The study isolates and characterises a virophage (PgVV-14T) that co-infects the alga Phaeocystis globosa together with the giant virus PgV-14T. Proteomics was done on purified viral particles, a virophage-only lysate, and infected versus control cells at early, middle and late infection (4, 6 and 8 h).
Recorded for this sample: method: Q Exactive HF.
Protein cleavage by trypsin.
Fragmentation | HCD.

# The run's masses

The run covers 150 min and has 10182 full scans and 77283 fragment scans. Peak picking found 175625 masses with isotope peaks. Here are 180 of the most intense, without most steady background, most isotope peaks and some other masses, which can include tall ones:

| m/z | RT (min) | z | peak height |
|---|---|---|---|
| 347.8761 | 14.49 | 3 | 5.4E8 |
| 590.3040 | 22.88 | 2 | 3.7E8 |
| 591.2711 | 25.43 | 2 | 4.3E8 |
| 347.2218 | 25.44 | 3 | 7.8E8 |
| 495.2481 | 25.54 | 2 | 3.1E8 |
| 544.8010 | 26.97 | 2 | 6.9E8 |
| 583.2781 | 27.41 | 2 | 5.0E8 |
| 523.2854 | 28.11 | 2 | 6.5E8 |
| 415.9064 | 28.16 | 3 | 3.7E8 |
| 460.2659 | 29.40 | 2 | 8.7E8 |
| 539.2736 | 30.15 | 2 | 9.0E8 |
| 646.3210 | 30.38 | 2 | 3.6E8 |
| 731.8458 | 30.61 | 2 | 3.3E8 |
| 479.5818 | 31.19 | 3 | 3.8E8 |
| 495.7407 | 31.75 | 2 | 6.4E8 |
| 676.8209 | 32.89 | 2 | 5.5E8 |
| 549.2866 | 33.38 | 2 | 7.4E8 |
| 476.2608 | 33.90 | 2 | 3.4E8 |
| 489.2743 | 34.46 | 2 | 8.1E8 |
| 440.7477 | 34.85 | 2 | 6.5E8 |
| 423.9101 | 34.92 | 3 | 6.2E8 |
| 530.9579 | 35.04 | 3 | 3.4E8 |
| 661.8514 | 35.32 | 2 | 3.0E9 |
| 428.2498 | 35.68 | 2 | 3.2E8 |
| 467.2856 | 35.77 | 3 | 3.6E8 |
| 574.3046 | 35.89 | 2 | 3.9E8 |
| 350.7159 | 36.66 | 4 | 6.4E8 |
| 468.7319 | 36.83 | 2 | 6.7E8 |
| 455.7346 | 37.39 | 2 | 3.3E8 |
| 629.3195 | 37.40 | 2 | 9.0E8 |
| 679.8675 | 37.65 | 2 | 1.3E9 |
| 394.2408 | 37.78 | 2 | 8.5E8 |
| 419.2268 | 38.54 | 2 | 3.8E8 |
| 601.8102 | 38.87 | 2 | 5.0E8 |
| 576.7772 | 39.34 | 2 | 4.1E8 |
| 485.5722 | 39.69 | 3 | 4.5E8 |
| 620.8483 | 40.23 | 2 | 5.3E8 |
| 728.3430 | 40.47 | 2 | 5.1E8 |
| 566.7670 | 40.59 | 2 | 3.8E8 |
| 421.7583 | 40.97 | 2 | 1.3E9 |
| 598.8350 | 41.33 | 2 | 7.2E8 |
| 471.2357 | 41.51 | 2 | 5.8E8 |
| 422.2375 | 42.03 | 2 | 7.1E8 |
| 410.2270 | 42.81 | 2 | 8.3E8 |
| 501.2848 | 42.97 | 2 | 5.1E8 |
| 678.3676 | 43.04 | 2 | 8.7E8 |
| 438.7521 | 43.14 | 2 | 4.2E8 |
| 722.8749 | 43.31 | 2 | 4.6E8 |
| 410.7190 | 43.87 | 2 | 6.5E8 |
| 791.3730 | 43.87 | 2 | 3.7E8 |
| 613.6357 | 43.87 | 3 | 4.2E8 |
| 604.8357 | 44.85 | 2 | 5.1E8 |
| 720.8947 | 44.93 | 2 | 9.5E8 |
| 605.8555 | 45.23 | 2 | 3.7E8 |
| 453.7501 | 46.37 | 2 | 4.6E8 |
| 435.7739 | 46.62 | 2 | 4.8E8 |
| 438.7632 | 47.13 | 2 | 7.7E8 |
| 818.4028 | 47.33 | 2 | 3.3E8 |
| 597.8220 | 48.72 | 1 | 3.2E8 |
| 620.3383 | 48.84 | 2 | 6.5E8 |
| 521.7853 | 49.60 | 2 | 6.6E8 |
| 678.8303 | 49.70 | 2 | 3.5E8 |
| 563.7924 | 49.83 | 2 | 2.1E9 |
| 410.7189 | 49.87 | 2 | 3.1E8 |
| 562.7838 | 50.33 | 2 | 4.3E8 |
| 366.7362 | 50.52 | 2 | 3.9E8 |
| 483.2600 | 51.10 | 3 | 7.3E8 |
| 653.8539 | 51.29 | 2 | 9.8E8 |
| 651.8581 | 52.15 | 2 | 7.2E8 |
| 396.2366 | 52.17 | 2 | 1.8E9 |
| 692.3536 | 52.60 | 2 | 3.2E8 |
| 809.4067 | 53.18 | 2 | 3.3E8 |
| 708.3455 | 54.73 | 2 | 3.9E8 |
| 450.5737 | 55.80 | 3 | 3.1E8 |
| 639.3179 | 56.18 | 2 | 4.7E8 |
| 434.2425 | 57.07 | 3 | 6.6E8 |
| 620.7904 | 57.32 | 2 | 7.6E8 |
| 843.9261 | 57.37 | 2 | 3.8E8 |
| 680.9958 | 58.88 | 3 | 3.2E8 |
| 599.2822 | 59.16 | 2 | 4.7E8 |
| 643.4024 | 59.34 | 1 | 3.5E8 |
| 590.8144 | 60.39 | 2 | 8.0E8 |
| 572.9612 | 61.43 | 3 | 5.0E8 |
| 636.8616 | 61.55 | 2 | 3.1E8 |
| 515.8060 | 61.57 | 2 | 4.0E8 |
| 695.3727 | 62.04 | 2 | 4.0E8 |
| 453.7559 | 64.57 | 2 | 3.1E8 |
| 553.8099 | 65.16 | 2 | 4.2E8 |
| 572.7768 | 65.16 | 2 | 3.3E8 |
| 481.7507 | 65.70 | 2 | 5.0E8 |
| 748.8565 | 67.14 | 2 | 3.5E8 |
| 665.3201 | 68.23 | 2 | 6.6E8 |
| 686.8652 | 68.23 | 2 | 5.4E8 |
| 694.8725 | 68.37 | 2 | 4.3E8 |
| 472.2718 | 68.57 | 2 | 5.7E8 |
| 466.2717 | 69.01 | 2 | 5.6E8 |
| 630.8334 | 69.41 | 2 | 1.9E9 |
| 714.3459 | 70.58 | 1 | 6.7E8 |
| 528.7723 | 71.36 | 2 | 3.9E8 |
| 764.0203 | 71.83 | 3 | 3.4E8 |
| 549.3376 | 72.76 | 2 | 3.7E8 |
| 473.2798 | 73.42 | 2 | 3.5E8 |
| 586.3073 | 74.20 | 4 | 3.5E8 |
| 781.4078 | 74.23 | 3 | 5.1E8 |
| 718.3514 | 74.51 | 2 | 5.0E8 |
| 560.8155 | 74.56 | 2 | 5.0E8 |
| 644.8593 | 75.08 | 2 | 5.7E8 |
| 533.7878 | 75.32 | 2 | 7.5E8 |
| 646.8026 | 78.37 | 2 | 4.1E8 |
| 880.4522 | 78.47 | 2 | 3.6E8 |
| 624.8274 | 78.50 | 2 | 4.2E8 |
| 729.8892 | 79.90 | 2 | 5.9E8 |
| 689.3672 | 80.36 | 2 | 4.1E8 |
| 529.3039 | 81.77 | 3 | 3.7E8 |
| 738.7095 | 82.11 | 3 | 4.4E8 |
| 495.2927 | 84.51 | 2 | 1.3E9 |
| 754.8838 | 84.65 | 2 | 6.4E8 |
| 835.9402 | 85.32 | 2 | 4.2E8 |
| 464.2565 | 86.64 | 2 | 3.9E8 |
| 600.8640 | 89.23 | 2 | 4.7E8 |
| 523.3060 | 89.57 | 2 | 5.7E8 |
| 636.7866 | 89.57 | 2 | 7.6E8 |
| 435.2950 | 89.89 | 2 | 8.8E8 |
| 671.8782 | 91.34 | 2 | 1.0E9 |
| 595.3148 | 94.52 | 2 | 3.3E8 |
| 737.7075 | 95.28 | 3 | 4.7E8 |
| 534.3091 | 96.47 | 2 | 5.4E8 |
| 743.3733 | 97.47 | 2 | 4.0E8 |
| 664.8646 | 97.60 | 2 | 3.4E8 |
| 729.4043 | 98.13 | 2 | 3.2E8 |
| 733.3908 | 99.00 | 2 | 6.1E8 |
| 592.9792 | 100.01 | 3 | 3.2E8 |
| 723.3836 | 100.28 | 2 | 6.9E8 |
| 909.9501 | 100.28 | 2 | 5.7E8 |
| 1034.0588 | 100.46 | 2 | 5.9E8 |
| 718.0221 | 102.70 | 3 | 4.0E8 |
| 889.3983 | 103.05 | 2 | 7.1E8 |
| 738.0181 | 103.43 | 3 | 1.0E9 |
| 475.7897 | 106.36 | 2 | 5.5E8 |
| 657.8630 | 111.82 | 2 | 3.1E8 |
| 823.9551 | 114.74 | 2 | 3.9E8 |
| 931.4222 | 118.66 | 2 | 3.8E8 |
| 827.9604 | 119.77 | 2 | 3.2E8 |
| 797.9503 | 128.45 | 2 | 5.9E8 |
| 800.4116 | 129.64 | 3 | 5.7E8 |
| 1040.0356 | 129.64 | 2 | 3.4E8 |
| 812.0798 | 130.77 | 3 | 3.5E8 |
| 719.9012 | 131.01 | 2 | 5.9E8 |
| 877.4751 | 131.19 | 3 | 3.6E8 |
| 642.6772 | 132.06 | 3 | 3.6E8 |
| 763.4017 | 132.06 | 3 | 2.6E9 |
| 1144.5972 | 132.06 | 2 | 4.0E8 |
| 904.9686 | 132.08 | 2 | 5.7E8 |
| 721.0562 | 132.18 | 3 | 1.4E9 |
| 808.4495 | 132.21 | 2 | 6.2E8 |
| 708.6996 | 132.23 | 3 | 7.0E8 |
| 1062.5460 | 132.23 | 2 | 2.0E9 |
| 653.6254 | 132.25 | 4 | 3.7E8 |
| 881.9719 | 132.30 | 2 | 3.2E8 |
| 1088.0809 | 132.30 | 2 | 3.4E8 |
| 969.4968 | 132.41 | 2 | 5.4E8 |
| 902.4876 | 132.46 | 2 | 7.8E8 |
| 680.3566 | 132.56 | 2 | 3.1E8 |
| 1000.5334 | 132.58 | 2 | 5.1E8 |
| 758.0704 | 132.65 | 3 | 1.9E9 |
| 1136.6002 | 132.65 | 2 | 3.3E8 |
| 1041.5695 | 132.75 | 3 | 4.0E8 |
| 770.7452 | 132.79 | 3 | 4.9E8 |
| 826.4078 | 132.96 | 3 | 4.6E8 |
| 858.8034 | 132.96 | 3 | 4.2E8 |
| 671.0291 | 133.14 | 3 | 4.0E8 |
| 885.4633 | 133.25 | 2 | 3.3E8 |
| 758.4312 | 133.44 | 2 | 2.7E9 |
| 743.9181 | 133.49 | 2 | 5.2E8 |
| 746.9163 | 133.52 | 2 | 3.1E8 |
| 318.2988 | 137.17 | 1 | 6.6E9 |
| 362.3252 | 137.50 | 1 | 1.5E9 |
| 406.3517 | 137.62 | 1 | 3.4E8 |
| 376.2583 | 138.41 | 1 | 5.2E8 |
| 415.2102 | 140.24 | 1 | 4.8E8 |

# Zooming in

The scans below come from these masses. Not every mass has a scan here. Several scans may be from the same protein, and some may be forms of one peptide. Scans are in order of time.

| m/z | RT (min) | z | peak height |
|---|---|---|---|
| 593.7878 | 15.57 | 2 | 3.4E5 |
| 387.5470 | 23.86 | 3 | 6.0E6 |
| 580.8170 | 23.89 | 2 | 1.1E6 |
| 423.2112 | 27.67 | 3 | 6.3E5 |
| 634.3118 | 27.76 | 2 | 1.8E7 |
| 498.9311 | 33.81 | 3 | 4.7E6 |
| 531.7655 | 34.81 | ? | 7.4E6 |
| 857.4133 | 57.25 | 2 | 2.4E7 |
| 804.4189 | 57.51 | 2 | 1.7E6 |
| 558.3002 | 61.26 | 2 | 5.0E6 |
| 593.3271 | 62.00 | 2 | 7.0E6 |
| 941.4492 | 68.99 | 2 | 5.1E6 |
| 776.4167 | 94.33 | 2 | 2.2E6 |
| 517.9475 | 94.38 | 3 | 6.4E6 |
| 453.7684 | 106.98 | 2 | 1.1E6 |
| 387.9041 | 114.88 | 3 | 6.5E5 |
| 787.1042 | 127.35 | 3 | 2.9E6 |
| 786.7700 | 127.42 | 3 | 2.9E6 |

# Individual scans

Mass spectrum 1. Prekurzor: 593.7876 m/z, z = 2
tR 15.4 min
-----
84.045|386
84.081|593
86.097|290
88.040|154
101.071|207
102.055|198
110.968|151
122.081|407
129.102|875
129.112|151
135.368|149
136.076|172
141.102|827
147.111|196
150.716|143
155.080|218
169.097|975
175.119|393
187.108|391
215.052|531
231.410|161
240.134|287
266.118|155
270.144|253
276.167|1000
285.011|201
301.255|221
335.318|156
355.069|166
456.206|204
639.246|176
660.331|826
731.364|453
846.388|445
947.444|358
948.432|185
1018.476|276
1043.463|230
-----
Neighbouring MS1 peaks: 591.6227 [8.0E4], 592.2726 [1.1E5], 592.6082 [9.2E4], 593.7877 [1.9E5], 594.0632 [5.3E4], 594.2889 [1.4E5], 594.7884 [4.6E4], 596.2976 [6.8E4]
Suggested sequence: unassigned

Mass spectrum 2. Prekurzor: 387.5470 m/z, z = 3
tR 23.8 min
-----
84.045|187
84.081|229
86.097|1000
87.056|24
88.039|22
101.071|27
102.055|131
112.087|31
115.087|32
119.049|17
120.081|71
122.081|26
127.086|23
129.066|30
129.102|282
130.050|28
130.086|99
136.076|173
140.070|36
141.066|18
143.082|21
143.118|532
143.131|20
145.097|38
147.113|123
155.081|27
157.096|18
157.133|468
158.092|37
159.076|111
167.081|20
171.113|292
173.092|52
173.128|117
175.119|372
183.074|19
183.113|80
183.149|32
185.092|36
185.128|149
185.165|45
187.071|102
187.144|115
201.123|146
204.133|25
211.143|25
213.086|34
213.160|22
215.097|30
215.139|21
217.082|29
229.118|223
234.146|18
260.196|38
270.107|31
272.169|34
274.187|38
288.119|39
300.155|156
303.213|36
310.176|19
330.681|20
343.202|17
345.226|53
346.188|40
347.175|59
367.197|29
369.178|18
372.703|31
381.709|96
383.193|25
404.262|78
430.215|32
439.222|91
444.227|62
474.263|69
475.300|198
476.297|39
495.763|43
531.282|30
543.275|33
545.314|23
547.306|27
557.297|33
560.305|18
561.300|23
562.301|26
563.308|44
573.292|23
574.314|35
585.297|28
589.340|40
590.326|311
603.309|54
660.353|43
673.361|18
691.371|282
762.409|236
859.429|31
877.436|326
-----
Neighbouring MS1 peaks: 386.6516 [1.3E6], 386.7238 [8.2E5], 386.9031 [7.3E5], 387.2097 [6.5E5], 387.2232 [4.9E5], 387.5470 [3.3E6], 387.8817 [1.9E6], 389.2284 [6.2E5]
Suggested sequence: VALDATDATKR
Confidence: 99%
Source protein: Uncharacterized protein (PANT1444_LOCUS4029, A0A7S0E6R5, Phaeocystis antarctica)
Labelled peaks: 84.08 immonium K-NH3, 86.10 immonium L/I, 88.04 immonium D, 112.09 immonium R-NH3, 143.12 a(2), 145.10 int AT-CO, 155.08 int AT-H2O, 157.13 int AL-CO, 158.09 y(1)-NH3, 159.08 int DA-CO, 171.11 b(2), 173.09 int AT, 175.12 y(1), 185.13 int AL, 187.07 int DA, 201.12 int LD-CO, 217.08 int TD, 229.12 int LD, 270.11 int DAT-H2O, 288.12 int DAT, 300.16 int ALD, 303.21 y(2), 346.19 y(6)++, 372.70 y(7)-H2O++, 381.71 y(7)++, 404.26 y(3), 430.22 y(8)-H2O++, 439.22 y(8)++, 475.30 y(4), 495.76 y(9)++, 531.28 y(10)++, 573.29 y(5)-NH3, 590.33 y(5), 673.36 y(6)-H2O, 691.37 y(6), 762.41 y(7), 859.43 y(8)-H2O, 877.44 y(8)

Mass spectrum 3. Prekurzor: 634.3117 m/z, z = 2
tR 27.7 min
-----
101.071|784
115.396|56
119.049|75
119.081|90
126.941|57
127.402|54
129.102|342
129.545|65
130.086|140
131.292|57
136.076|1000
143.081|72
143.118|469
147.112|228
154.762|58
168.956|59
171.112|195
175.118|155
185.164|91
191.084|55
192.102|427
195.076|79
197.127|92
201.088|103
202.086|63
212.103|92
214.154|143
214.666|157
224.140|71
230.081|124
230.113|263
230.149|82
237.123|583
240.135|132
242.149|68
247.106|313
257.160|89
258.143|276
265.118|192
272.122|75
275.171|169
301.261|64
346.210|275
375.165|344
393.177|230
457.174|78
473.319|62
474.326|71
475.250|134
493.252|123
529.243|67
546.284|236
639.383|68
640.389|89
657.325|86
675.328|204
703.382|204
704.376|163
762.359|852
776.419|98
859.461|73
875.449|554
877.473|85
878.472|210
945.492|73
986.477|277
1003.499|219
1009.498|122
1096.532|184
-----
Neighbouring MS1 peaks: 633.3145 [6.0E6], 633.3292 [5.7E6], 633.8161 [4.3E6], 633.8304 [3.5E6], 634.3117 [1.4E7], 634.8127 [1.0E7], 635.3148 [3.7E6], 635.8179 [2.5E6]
Suggested sequence: YTQLSEAEAQK
Confidence: 99%
Source protein: Proteasome endopeptidase complex (PANT1444_LOCUS6693, A0A7S0EDV3, Phaeocystis antarctica)
Labelled peaks: 101.07 immonium Q, 129.10 y(1)-H2O, 130.09 y(1)-NH3, 136.08 immonium Y, 147.11 y(1), 201.09 int EA, 212.10 int TQ-H2O, 214.15 int QL-CO, 230.11 int TQ, 237.12 a(2), 242.15 int QL, 247.11 b(2)-H2O, 257.16 y(2)-H2O, 258.14 y(2)-NH3, 265.12 b(2), 272.12 int AEA, 275.17 y(2), 346.21 y(3), 375.17 b(3)-H2O, 393.18 b(3), 475.25 y(4), 493.25 y(9)-H2O++, 546.28 y(5), 657.33 y(6)-H2O, 675.33 y(6), 762.36 y(7), 875.45 y(8), 986.48 y(9)-NH3, 1003.50 y(9)

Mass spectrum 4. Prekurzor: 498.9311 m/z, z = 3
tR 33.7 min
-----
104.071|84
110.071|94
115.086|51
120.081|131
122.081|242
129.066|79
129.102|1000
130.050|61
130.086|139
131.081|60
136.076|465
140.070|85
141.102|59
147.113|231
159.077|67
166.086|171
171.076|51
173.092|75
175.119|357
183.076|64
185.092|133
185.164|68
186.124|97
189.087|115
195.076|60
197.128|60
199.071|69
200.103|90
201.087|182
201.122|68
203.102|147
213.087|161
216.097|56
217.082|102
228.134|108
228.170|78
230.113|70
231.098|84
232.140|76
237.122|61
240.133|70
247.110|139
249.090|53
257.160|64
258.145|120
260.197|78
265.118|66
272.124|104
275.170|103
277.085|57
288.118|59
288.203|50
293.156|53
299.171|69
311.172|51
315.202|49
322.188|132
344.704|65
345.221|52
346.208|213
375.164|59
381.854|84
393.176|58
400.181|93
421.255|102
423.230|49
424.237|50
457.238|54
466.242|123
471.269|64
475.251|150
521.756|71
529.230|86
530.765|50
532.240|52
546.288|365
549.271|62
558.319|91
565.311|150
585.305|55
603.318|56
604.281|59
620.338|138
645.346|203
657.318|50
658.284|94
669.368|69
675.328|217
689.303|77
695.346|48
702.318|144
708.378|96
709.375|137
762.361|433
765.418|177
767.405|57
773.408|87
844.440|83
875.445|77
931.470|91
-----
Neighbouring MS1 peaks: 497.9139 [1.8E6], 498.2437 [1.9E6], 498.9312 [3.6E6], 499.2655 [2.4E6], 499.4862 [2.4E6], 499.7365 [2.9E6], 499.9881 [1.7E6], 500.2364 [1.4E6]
Relative to scan 3, the neutral mass is about 227.16 Da heavier. Recurring here: scan 3's y(1), y(2), y(3), y(4), y(5), y(6), y(7) and y(8). Shifted by that mass: scan 3's b(3) to 620.34 (b(5) here).
Suggested sequence: VKYTQLSEAEAQK
Confidence: 99%
Source protein: Proteasome endopeptidase complex (PANT1444_LOCUS6693, A0A7S0EDV3, Phaeocystis antarctica)
Labelled peaks: 129.10 y(1)-H2O, 130.09 y(1)-NH3, 136.08 immonium Y, 147.11 y(1), 228.17 b(2), 257.16 y(2)-H2O, 258.15 y(2)-NH3, 272.12 int AEA, 275.17 y(2), 288.12 int SEA, 346.21 y(3), 375.16 int YTQ-H2O, 393.18 int YTQ, 400.18 int AEAQ, 457.24 y(4)-H2O, 466.24 b(8)-H2O++, 475.25 y(4), 546.29 y(5), 603.32 b(5)-NH3, 620.34 b(5), 657.32 y(6)-H2O, 675.33 y(6), 762.36 y(7), 875.45 y(8)

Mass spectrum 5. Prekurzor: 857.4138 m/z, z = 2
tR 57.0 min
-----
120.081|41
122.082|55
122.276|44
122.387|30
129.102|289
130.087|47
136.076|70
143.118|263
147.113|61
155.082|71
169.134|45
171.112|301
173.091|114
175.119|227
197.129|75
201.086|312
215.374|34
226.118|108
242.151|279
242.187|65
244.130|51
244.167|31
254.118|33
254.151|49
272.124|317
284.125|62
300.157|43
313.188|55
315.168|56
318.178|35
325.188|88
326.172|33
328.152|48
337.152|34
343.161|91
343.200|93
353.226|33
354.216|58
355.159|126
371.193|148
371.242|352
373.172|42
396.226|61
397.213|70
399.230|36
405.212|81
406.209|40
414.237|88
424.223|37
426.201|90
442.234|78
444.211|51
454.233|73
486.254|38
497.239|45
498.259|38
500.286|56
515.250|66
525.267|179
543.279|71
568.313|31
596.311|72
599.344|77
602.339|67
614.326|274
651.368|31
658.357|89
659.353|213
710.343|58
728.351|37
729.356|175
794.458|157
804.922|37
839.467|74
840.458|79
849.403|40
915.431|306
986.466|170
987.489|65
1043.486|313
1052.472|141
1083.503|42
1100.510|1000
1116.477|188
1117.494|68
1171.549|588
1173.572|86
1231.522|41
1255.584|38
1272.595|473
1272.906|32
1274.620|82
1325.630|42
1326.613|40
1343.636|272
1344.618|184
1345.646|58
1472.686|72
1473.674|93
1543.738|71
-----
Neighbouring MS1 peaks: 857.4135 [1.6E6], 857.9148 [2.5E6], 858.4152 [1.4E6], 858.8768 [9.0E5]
Suggested sequence: not identified

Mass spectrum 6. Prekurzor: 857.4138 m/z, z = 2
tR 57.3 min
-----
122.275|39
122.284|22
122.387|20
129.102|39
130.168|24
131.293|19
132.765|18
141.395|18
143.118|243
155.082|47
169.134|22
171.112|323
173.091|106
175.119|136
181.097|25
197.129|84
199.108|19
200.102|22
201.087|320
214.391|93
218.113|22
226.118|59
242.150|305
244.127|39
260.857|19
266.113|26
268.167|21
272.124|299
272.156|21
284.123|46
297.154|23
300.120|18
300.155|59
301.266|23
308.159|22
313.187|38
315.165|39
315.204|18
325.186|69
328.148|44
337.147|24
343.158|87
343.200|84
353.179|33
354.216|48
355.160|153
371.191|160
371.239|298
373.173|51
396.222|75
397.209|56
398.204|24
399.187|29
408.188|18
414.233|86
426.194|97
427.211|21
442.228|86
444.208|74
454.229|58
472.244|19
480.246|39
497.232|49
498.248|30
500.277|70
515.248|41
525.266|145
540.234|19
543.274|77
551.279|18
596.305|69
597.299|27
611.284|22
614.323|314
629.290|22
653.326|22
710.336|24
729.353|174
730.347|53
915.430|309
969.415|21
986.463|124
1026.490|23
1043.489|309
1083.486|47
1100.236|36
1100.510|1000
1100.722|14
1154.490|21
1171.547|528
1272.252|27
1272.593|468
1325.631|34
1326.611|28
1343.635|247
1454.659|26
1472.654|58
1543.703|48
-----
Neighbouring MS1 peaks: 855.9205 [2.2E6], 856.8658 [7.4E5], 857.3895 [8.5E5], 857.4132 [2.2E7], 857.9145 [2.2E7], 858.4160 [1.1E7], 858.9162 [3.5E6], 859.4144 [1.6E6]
Suggested sequence: no peptide assigned

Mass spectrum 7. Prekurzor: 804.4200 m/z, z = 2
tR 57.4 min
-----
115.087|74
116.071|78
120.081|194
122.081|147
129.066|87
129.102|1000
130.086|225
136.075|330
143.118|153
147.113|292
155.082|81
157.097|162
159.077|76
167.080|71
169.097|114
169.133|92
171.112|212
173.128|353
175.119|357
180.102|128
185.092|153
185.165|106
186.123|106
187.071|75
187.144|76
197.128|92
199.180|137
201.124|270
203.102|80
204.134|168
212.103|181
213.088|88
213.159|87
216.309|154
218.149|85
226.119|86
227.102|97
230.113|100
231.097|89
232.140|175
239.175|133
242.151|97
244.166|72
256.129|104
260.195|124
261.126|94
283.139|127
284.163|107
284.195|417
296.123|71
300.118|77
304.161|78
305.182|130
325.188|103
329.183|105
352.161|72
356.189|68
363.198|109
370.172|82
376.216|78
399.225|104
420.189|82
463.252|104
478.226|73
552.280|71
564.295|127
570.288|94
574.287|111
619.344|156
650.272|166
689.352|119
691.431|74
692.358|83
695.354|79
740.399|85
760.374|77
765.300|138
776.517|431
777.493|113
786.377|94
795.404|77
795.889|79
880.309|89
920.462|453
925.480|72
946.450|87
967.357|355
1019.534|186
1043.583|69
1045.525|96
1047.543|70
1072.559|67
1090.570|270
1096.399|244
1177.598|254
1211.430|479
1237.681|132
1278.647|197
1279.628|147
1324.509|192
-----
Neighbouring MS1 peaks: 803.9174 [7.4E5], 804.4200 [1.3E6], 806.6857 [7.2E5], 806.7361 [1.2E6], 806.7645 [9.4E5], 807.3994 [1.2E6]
Suggested sequence: SLQTSAVDLQTSATGK at M+1
Confidence: 99%
Source protein: Dynein regulatory complex subunit 2 (PANT1444_LOCUS7831, A0A7S0EGG2, Phaeocystis antarctica)
Labelled peaks: 129.10 y(1)-H2O, 130.09 y(1)-NH3, 147.11 y(1), 173.13 a(2), 186.12 y(2)-H2O, 201.12 b(2), 204.13 y(2), 212.10 int ATG-H2O, 230.11 int ATG, 305.18 y(3), 329.18 b(3), 376.22 y(4), 399.23 int AVDL, 463.25 y(5), 564.30 y(6), 570.29 b(6)-H2O, 692.36 y(7), 695.35 y(14)-NH3++, 795.40 parent-NH3++, 920.46 y(9), 1019.53 y(10), 1072.56 y(11)-H2O, 1090.57 y(11), 1177.60 y(12), 1278.65 y(13)

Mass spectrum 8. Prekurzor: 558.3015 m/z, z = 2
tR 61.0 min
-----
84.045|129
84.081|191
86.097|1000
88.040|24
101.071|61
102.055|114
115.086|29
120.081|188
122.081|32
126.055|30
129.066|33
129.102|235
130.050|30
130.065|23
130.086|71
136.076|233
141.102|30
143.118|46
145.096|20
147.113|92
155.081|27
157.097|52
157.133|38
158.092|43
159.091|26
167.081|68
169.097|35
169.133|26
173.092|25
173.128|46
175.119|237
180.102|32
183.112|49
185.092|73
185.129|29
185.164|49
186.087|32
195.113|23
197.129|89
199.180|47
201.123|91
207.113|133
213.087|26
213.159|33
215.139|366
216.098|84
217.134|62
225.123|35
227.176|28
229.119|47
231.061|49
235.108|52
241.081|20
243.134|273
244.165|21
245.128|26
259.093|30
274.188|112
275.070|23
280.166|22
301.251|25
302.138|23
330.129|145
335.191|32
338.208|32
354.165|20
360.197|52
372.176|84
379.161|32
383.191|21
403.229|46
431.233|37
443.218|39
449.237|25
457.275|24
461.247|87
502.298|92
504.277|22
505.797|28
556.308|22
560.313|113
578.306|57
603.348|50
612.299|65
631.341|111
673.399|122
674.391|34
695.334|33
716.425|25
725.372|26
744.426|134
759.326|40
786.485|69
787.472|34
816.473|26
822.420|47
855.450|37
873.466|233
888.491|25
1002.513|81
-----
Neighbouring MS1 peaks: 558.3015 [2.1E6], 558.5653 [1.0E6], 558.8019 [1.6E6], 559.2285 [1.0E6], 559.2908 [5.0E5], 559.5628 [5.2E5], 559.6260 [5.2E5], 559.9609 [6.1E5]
Suggested sequence: IEELEVEVR
Confidence: 99%
Source protein: Proteasomal ATPase OB C-terminal domain-containing protein (PANT1444_LOCUS8062, A0A7S0HI77, Phaeocystis antarctica)
Labelled peaks: 84.05 immonium E-H2O, 86.10 immonium L/I, 102.06 immonium E, 158.09 y(1)-NH3, 175.12 y(1), 215.14 a(2), 225.12 b(2)-H2O, 243.13 b(2), 274.19 y(2), 354.17 b(3)-H2O, 372.18 b(3), 403.23 y(3), 502.30 y(4), 631.34 y(5), 744.43 y(6), 855.45 y(7)-H2O, 873.47 y(7), 1002.51 y(8)

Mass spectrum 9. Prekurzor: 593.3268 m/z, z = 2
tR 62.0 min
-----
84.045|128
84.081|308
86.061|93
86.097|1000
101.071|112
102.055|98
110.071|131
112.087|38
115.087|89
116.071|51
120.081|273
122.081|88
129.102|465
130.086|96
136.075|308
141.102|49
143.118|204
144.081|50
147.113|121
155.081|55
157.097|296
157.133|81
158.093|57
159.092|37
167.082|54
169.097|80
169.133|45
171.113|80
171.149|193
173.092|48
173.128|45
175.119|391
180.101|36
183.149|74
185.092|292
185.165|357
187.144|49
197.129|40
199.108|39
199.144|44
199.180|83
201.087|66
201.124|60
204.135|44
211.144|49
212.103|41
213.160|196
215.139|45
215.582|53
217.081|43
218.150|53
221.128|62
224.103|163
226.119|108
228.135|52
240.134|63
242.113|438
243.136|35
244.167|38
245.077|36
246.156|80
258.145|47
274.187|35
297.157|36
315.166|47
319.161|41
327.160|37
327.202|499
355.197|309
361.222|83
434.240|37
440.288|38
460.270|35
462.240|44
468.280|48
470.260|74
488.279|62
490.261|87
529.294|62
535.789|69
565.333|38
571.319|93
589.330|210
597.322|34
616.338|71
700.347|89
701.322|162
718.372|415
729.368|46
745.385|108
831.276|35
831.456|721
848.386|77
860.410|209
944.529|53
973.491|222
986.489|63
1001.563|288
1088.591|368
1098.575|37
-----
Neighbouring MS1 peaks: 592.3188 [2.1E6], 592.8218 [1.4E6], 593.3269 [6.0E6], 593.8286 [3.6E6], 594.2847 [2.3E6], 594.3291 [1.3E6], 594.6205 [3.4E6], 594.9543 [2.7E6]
Suggested sequence: VLLDEQAIER
Confidence: 90%
Source protein: Dynein regulatory complex subunit 2 (PANT1444_LOCUS7831, A0A7S0EGG2, Phaeocystis antarctica)
Labelled peaks: 84.05 immonium E-H2O, 86.10 immonium L/I, 101.07 immonium Q, 102.06 immonium E, 112.09 immonium R-NH3, 158.09 y(1)-NH3, 175.12 y(1), 185.17 a(2), 213.16 b(2), 488.28 y(4), 616.34 y(5), 745.39 y(6), 860.41 y(7), 973.49 y(8)

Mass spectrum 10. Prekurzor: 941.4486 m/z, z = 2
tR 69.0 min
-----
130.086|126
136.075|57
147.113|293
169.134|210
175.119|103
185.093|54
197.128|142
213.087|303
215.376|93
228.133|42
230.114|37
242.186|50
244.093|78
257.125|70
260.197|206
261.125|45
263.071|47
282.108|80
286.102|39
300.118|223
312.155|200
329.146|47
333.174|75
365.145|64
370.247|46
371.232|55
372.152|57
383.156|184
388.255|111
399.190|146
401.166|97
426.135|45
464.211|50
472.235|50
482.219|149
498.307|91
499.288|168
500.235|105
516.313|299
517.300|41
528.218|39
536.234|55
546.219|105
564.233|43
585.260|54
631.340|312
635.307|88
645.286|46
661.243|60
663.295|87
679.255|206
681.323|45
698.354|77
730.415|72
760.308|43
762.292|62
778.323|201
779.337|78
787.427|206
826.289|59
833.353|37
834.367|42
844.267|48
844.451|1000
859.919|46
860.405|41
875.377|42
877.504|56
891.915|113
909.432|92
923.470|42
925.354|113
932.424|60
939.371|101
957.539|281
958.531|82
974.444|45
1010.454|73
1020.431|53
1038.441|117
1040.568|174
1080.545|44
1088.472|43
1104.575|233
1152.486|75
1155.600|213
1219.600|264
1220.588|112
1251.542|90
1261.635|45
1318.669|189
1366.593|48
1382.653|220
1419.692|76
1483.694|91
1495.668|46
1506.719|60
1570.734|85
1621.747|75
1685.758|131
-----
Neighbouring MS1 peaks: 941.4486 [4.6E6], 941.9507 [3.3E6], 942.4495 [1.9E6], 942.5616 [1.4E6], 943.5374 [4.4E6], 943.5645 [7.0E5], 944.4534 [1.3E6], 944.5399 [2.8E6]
Suggested sequence: VPDSTYDM[Oxidation]IGGVDQQIK
Confidence: 99%
Source protein: Proteasomal ATPase OB C-terminal domain-containing protein (PANT1444_LOCUS8062, A0A7S0HI77, Phaeocystis antarctica)
Labelled peaks: 130.09 y(1)-NH3, 136.08 immonium Y, 147.11 y(1), 169.13 a(2), 185.09 int PD-CO, 197.13 b(2), 213.09 int PD, 228.13 int IGG, 242.19 y(2)-H2O, 244.09 int DQ, 257.13 int QQ, 260.20 y(2), 261.13 int M[Oxidation]I, 263.07 int DM[Oxidation], 282.11 int PDS-H2O, 300.12 int PDS, 312.16 b(3), 329.15 int GGVD, 370.25 y(3)-H2O, 371.23 y(3)-NH3, 372.15 int DQQ, 388.26 y(3), 399.19 b(4), 401.17 int PDST, 426.14 int YDM[Oxidation], 482.22 b(5)-H2O, 498.31 y(4)-H2O, 499.29 y(4)-NH3, 500.24 b(5), 516.31 y(4), 564.23 int PDSTY, 631.34 y(5), 635.31 a(6), 645.29 b(6)-H2O, 663.30 b(6), 679.26 int PDSTYD, 730.42 y(6), 760.31 b(7)-H2O, 778.32 b(7), 787.43 y(7), 834.37 y(15)-H2O++, 844.45 y(8), 859.92 y(16)-CH4SO++, 891.92 y(16)++, 925.35 b(8), 957.54 y(9), 974.44 b(9)-CH4SO, 1010.45 a(9), 1020.43 b(9)-H2O, 1038.44 b(9), 1040.57 y(10)-CH4SO, 1104.58 y(10), 1152.49 b(11), 1155.60 y(11)-CH4SO, 1219.60 y(11), 1251.54 b(12), 1318.67 y(12)-CH4SO, 1366.59 b(13), 1382.65 y(12), 1483.69 y(13), 1570.73 y(14), 1685.76 y(15)

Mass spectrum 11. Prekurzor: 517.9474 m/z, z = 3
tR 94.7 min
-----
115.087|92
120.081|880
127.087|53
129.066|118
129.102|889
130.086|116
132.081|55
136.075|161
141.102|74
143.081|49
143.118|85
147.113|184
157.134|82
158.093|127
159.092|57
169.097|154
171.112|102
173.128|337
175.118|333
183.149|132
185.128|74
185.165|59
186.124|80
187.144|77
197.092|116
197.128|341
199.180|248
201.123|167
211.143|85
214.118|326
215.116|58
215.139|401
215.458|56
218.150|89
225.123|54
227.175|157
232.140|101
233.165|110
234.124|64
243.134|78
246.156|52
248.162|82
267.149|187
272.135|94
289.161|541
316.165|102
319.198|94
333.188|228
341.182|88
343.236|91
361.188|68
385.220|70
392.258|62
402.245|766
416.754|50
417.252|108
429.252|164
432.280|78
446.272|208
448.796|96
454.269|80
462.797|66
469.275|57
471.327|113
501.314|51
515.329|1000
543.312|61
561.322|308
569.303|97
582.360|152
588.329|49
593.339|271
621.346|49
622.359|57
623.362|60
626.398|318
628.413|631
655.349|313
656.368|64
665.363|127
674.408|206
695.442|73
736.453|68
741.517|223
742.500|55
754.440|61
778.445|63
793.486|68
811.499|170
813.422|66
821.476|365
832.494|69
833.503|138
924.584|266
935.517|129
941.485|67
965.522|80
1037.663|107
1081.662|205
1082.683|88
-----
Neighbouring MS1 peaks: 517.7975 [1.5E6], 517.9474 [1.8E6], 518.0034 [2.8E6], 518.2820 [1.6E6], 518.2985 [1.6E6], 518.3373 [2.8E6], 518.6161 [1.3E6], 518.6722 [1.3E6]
Suggested sequence: EISTRPFQFITGR
Confidence: 99%
Source protein: S-(hydroxymethyl)glutathione dehydrogenase (PANT1444_LOCUS21744, A0A7S0I671, Phaeocystis antarctica)
Labelled peaks: 120.08 immonium F, 158.09 y(1)-NH3, 175.12 y(1), 215.12 y(2)-NH3, 215.14 a(2), 225.12 b(2)-H2O, 232.14 y(2), 243.13 b(2), 316.17 y(3)-NH3, 333.19 y(3), 446.27 y(4), 569.30 b(5)-H2O, 593.34 y(5), 655.35 y(11)++, 813.42 b(7)-H2O, 941.49 b(8)-H2O, 965.52 y(8)
Probable second peptide in the scan: VNFIELATK [z=2] - 147.11 y(1), 214.12 b(2), 248.16 y(2), 319.20 y(3), 361.19 b(3), 432.28 y(4), 561.32 y(5), 674.41 y(6), 821.48 y(7), 935.52 y(8)

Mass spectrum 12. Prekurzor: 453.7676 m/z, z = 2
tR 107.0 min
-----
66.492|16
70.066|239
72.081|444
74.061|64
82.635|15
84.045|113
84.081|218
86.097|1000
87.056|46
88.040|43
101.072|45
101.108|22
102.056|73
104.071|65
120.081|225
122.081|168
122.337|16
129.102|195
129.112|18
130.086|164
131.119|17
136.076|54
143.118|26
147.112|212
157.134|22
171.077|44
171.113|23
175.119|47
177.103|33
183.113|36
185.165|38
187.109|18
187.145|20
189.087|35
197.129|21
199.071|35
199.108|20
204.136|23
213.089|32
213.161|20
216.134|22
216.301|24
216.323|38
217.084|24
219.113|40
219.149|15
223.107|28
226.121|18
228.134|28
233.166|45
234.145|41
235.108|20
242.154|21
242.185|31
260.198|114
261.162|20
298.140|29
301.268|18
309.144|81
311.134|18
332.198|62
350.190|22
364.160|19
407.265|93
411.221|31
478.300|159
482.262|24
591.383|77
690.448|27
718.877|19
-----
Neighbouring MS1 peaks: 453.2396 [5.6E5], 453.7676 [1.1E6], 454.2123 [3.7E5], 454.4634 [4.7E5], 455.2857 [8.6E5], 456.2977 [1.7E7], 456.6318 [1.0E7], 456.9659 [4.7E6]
Suggested sequence: ESVLAFLK
Confidence: 95%
Source protein: NAA35-like TPR repeats domain-containing protein (PANT1444_LOCUS22199, A0A7S0I6N1, Phaeocystis antarctica)
Labelled peaks: 72.08 immonium V, 84.05 immonium E-H2O, 84.08 immonium K-NH3, 86.10 immonium L/I, 101.11 immonium K, 102.06 a(1), 120.08 immonium F, 129.10 y(1)-H2O, 130.09 y(1)-NH3, 147.11 y(1), 185.17 int VL-CO, 187.11 int SV, 189.09 a(2), 199.07 b(2)-H2O, 213.16 int VL, 217.08 b(2), 219.11 int AF, 233.17 int FL-CO, 242.19 y(2)-H2O, 260.20 y(2), 261.16 int FL, 298.14 b(3)-H2O, 332.20 int LAF, 407.27 y(3), 411.22 b(4)-H2O, 478.30 y(4), 482.26 b(5)-H2O, 591.38 y(5), 690.45 y(6)

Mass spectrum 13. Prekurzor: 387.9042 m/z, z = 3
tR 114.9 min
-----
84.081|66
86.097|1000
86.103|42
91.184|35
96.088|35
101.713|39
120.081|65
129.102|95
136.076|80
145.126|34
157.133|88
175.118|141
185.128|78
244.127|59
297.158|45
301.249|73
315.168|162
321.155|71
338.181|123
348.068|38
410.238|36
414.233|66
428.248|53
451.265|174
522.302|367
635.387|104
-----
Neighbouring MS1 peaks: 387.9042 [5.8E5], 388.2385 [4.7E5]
Suggested sequence: VSGVALLALYR
Confidence: 99%
Source protein: Ribosomal protein S23 (PANT1444_LOCUS21077, A0A7S0I5F0, Phaeocystis antarctica)
Labelled peaks: 86.10 immonium L/I, 136.08 immonium Y, 157.13 int AL-CO, 175.12 y(1), 185.13 int AL, 244.13 b(3), 315.17 int SGVA, 321.16 y(2)-NH3, 338.18 y(2), 414.23 b(5), 451.27 y(3), 522.30 y(4), 635.39 y(5)

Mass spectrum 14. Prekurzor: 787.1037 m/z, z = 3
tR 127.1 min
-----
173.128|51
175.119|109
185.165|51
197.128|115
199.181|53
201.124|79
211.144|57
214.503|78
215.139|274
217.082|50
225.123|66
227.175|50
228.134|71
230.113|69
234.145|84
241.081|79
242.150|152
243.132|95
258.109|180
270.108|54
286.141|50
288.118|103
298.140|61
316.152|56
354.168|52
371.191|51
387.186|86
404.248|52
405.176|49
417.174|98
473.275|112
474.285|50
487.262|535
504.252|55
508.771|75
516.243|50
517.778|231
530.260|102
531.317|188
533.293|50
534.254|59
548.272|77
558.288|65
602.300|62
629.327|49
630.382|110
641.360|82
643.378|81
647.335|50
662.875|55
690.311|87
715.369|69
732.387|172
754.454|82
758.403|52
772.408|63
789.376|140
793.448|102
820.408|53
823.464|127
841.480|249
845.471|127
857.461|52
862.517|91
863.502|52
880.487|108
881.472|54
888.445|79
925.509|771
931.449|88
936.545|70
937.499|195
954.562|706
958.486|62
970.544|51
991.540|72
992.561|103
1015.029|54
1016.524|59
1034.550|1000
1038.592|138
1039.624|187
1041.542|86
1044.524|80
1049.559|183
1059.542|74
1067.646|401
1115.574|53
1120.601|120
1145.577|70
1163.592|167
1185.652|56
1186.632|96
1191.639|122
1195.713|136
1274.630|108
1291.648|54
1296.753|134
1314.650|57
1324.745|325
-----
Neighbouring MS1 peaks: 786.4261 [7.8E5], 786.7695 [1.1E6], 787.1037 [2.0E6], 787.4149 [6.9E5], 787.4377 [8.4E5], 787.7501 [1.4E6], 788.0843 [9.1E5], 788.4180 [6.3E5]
Suggested sequence: LLREELSLLQEPGSYVGEVVK at M+1
Confidence: 99%
Source protein: Proteasomal ATPase OB C-terminal domain-containing protein (PANT1444_LOCUS8062, A0A7S0HI77, Phaeocystis antarctica)
Labelled peaks: 173.13 y(3)++, 199.18 a(2), 201.12 int LS, 215.14 int EL-CO, 225.12 int EL-H2O, 227.18 b(2), 230.11 int QE-CO, 242.15 int LQ, 243.13 int EL, 258.11 int QE, 286.14 int VGE, 371.19 int LQE, 405.18 int PGSY, 474.29 y(4), 508.77 y(10)-H2O++, 517.78 y(10)++, 531.32 y(5), 630.38 y(6), 641.36 b(5), 662.88 b(11)++, 754.45 b(6), 793.45 y(7), 823.46 b(7)-H2O, 841.48 b(7), 880.49 y(8), 936.55 b(8)-H2O, 937.50 y(9), 954.56 b(8), 1034.55 y(10), 1067.65 b(9), 1145.58 y(11)-H2O, 1163.59 y(11), 1195.71 b(10), 1274.63 y(12)-NH3, 1291.65 y(12), 1296.75 a(11), 1324.75 b(11)

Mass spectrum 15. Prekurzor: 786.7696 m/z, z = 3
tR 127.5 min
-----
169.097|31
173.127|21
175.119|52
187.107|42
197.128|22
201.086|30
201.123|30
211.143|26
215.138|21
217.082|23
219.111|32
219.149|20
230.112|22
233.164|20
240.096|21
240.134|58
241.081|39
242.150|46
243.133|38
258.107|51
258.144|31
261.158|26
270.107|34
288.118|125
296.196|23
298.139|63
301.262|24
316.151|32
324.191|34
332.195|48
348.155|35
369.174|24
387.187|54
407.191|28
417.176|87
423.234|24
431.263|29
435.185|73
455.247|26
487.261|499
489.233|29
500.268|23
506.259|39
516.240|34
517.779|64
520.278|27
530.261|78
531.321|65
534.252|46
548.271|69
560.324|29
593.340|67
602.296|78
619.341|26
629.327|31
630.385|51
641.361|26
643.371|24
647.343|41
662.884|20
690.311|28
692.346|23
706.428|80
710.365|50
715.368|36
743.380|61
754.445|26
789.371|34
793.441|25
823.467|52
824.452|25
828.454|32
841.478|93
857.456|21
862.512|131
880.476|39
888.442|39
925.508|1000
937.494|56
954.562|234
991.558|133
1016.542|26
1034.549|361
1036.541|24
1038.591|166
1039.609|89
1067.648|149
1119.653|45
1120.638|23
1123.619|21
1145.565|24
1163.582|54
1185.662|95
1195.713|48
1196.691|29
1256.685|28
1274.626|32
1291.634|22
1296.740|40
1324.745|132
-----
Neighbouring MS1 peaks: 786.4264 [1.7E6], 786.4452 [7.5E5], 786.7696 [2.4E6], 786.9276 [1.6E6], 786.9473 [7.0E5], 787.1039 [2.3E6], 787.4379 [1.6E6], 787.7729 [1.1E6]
Suggested sequence: LLREELSLLQEPGSYVGEVVK
Confidence: 99%
Source protein: Proteasomal ATPase OB C-terminal domain-containing protein (PANT1444_LOCUS8062, A0A7S0HI77, Phaeocystis antarctica)
Labelled peaks: 173.13 y(3)++, 407.19 int GSYV, 517.78 y(10)++, 531.32 y(5), 630.39 y(6), 641.36 b(5), 662.88 b(11)++, 754.45 b(6), 793.44 y(7), 823.47 b(7)-H2O, 824.45 b(7)-NH3, 841.48 b(7), 880.48 y(8), 937.49 y(9), 954.56 b(8), 1016.54 y(10)-H2O, 1034.55 y(10), 1067.65 b(9), 1145.57 y(11)-H2O, 1163.58 y(11), 1195.71 b(10), 1274.63 y(12)-NH3, 1291.63 y(12), 1324.75 b(11)

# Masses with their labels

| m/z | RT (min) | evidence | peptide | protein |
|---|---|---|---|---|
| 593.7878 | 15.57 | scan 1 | unassigned | - |
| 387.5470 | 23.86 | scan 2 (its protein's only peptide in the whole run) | VALDATDATKR | Uncharacterized protein (A0A7S0E6R5) (rests on one peptide) |
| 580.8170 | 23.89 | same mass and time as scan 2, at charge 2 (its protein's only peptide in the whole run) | VALDATDATKR | Uncharacterized protein (A0A7S0E6R5) (rests on one peptide) |
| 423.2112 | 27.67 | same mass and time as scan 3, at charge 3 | YTQLSEAEAQK | Proteasome endopeptidase complex (A0A7S0EDV3) |
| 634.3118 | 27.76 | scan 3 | YTQLSEAEAQK | Proteasome endopeptidase complex (A0A7S0EDV3) |
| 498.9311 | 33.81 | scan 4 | VKYTQLSEAEAQK | Proteasome endopeptidase complex (A0A7S0EDV3) |
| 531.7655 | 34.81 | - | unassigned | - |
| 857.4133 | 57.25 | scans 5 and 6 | unassigned | - |
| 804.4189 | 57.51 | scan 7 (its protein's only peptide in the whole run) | SLQTSAVDLQTSATGK at M+1 | Dynein regulatory complex subunit 2 (A0A7S0EGG2) (rests on one peptide) |
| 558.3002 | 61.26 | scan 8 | IEELEVEVR | Proteasomal ATPase OB C-terminal domain-containing protein (A0A7S0HI77) |
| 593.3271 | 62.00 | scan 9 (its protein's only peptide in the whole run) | VLLDEQAIER | Dynein regulatory complex subunit 2 (A0A7S0EGG2) (rests on one peptide) |
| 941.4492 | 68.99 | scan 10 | VPDSTYDM[Oxidation]IGGVDQQIK | Proteasomal ATPase OB C-terminal domain-containing protein (A0A7S0HI77) |
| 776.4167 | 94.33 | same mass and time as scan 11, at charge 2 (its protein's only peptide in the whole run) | EISTRPFQFITGR | S-(hydroxymethyl)glutathione dehydrogenase (A0A7S0I671) (rests on one peptide) |
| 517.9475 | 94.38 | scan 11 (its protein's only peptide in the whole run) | EISTRPFQFITGR | S-(hydroxymethyl)glutathione dehydrogenase (A0A7S0I671) (rests on one peptide) |
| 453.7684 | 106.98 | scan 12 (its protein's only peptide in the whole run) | ESVLAFLK | NAA35-like TPR repeats domain-containing protein (A0A7S0I6N1) (rests on one peptide) |
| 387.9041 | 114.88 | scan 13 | VSGVALLALYR | Ribosomal protein S23 (A0A7S0I5F0) |
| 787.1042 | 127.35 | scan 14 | LLREELSLLQEPGSYVGEVVK at M+1 | Proteasomal ATPase OB C-terminal domain-containing protein (A0A7S0HI77) |
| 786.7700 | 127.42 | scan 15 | LLREELSLLQEPGSYVGEVVK | Proteasomal ATPase OB C-terminal domain-containing protein (A0A7S0HI77) |

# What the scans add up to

- Scans 3 and 4: 2 peptides of Proteasome endopeptidase complex (PANT1444_LOCUS6693, A0A7S0EDV3, Phaeocystis antarctica). These scans cover residues 73-85 of its 99 residues.
- Scans 7 and 9: 2 peptides of Dynein regulatory complex subunit 2 (PANT1444_LOCUS7831, A0A7S0EGG2, Phaeocystis antarctica). These scans cover residues 416-431 and 452-461 of its 541 residues.
- Scans 8, 10, 14 and 15: 3 peptides of Proteasomal ATPase OB C-terminal domain-containing protein (PANT1444_LOCUS8062, A0A7S0HI77, Phaeocystis antarctica). These scans cover residues 42-50, 72-92 and 157-173 of its 226 residues.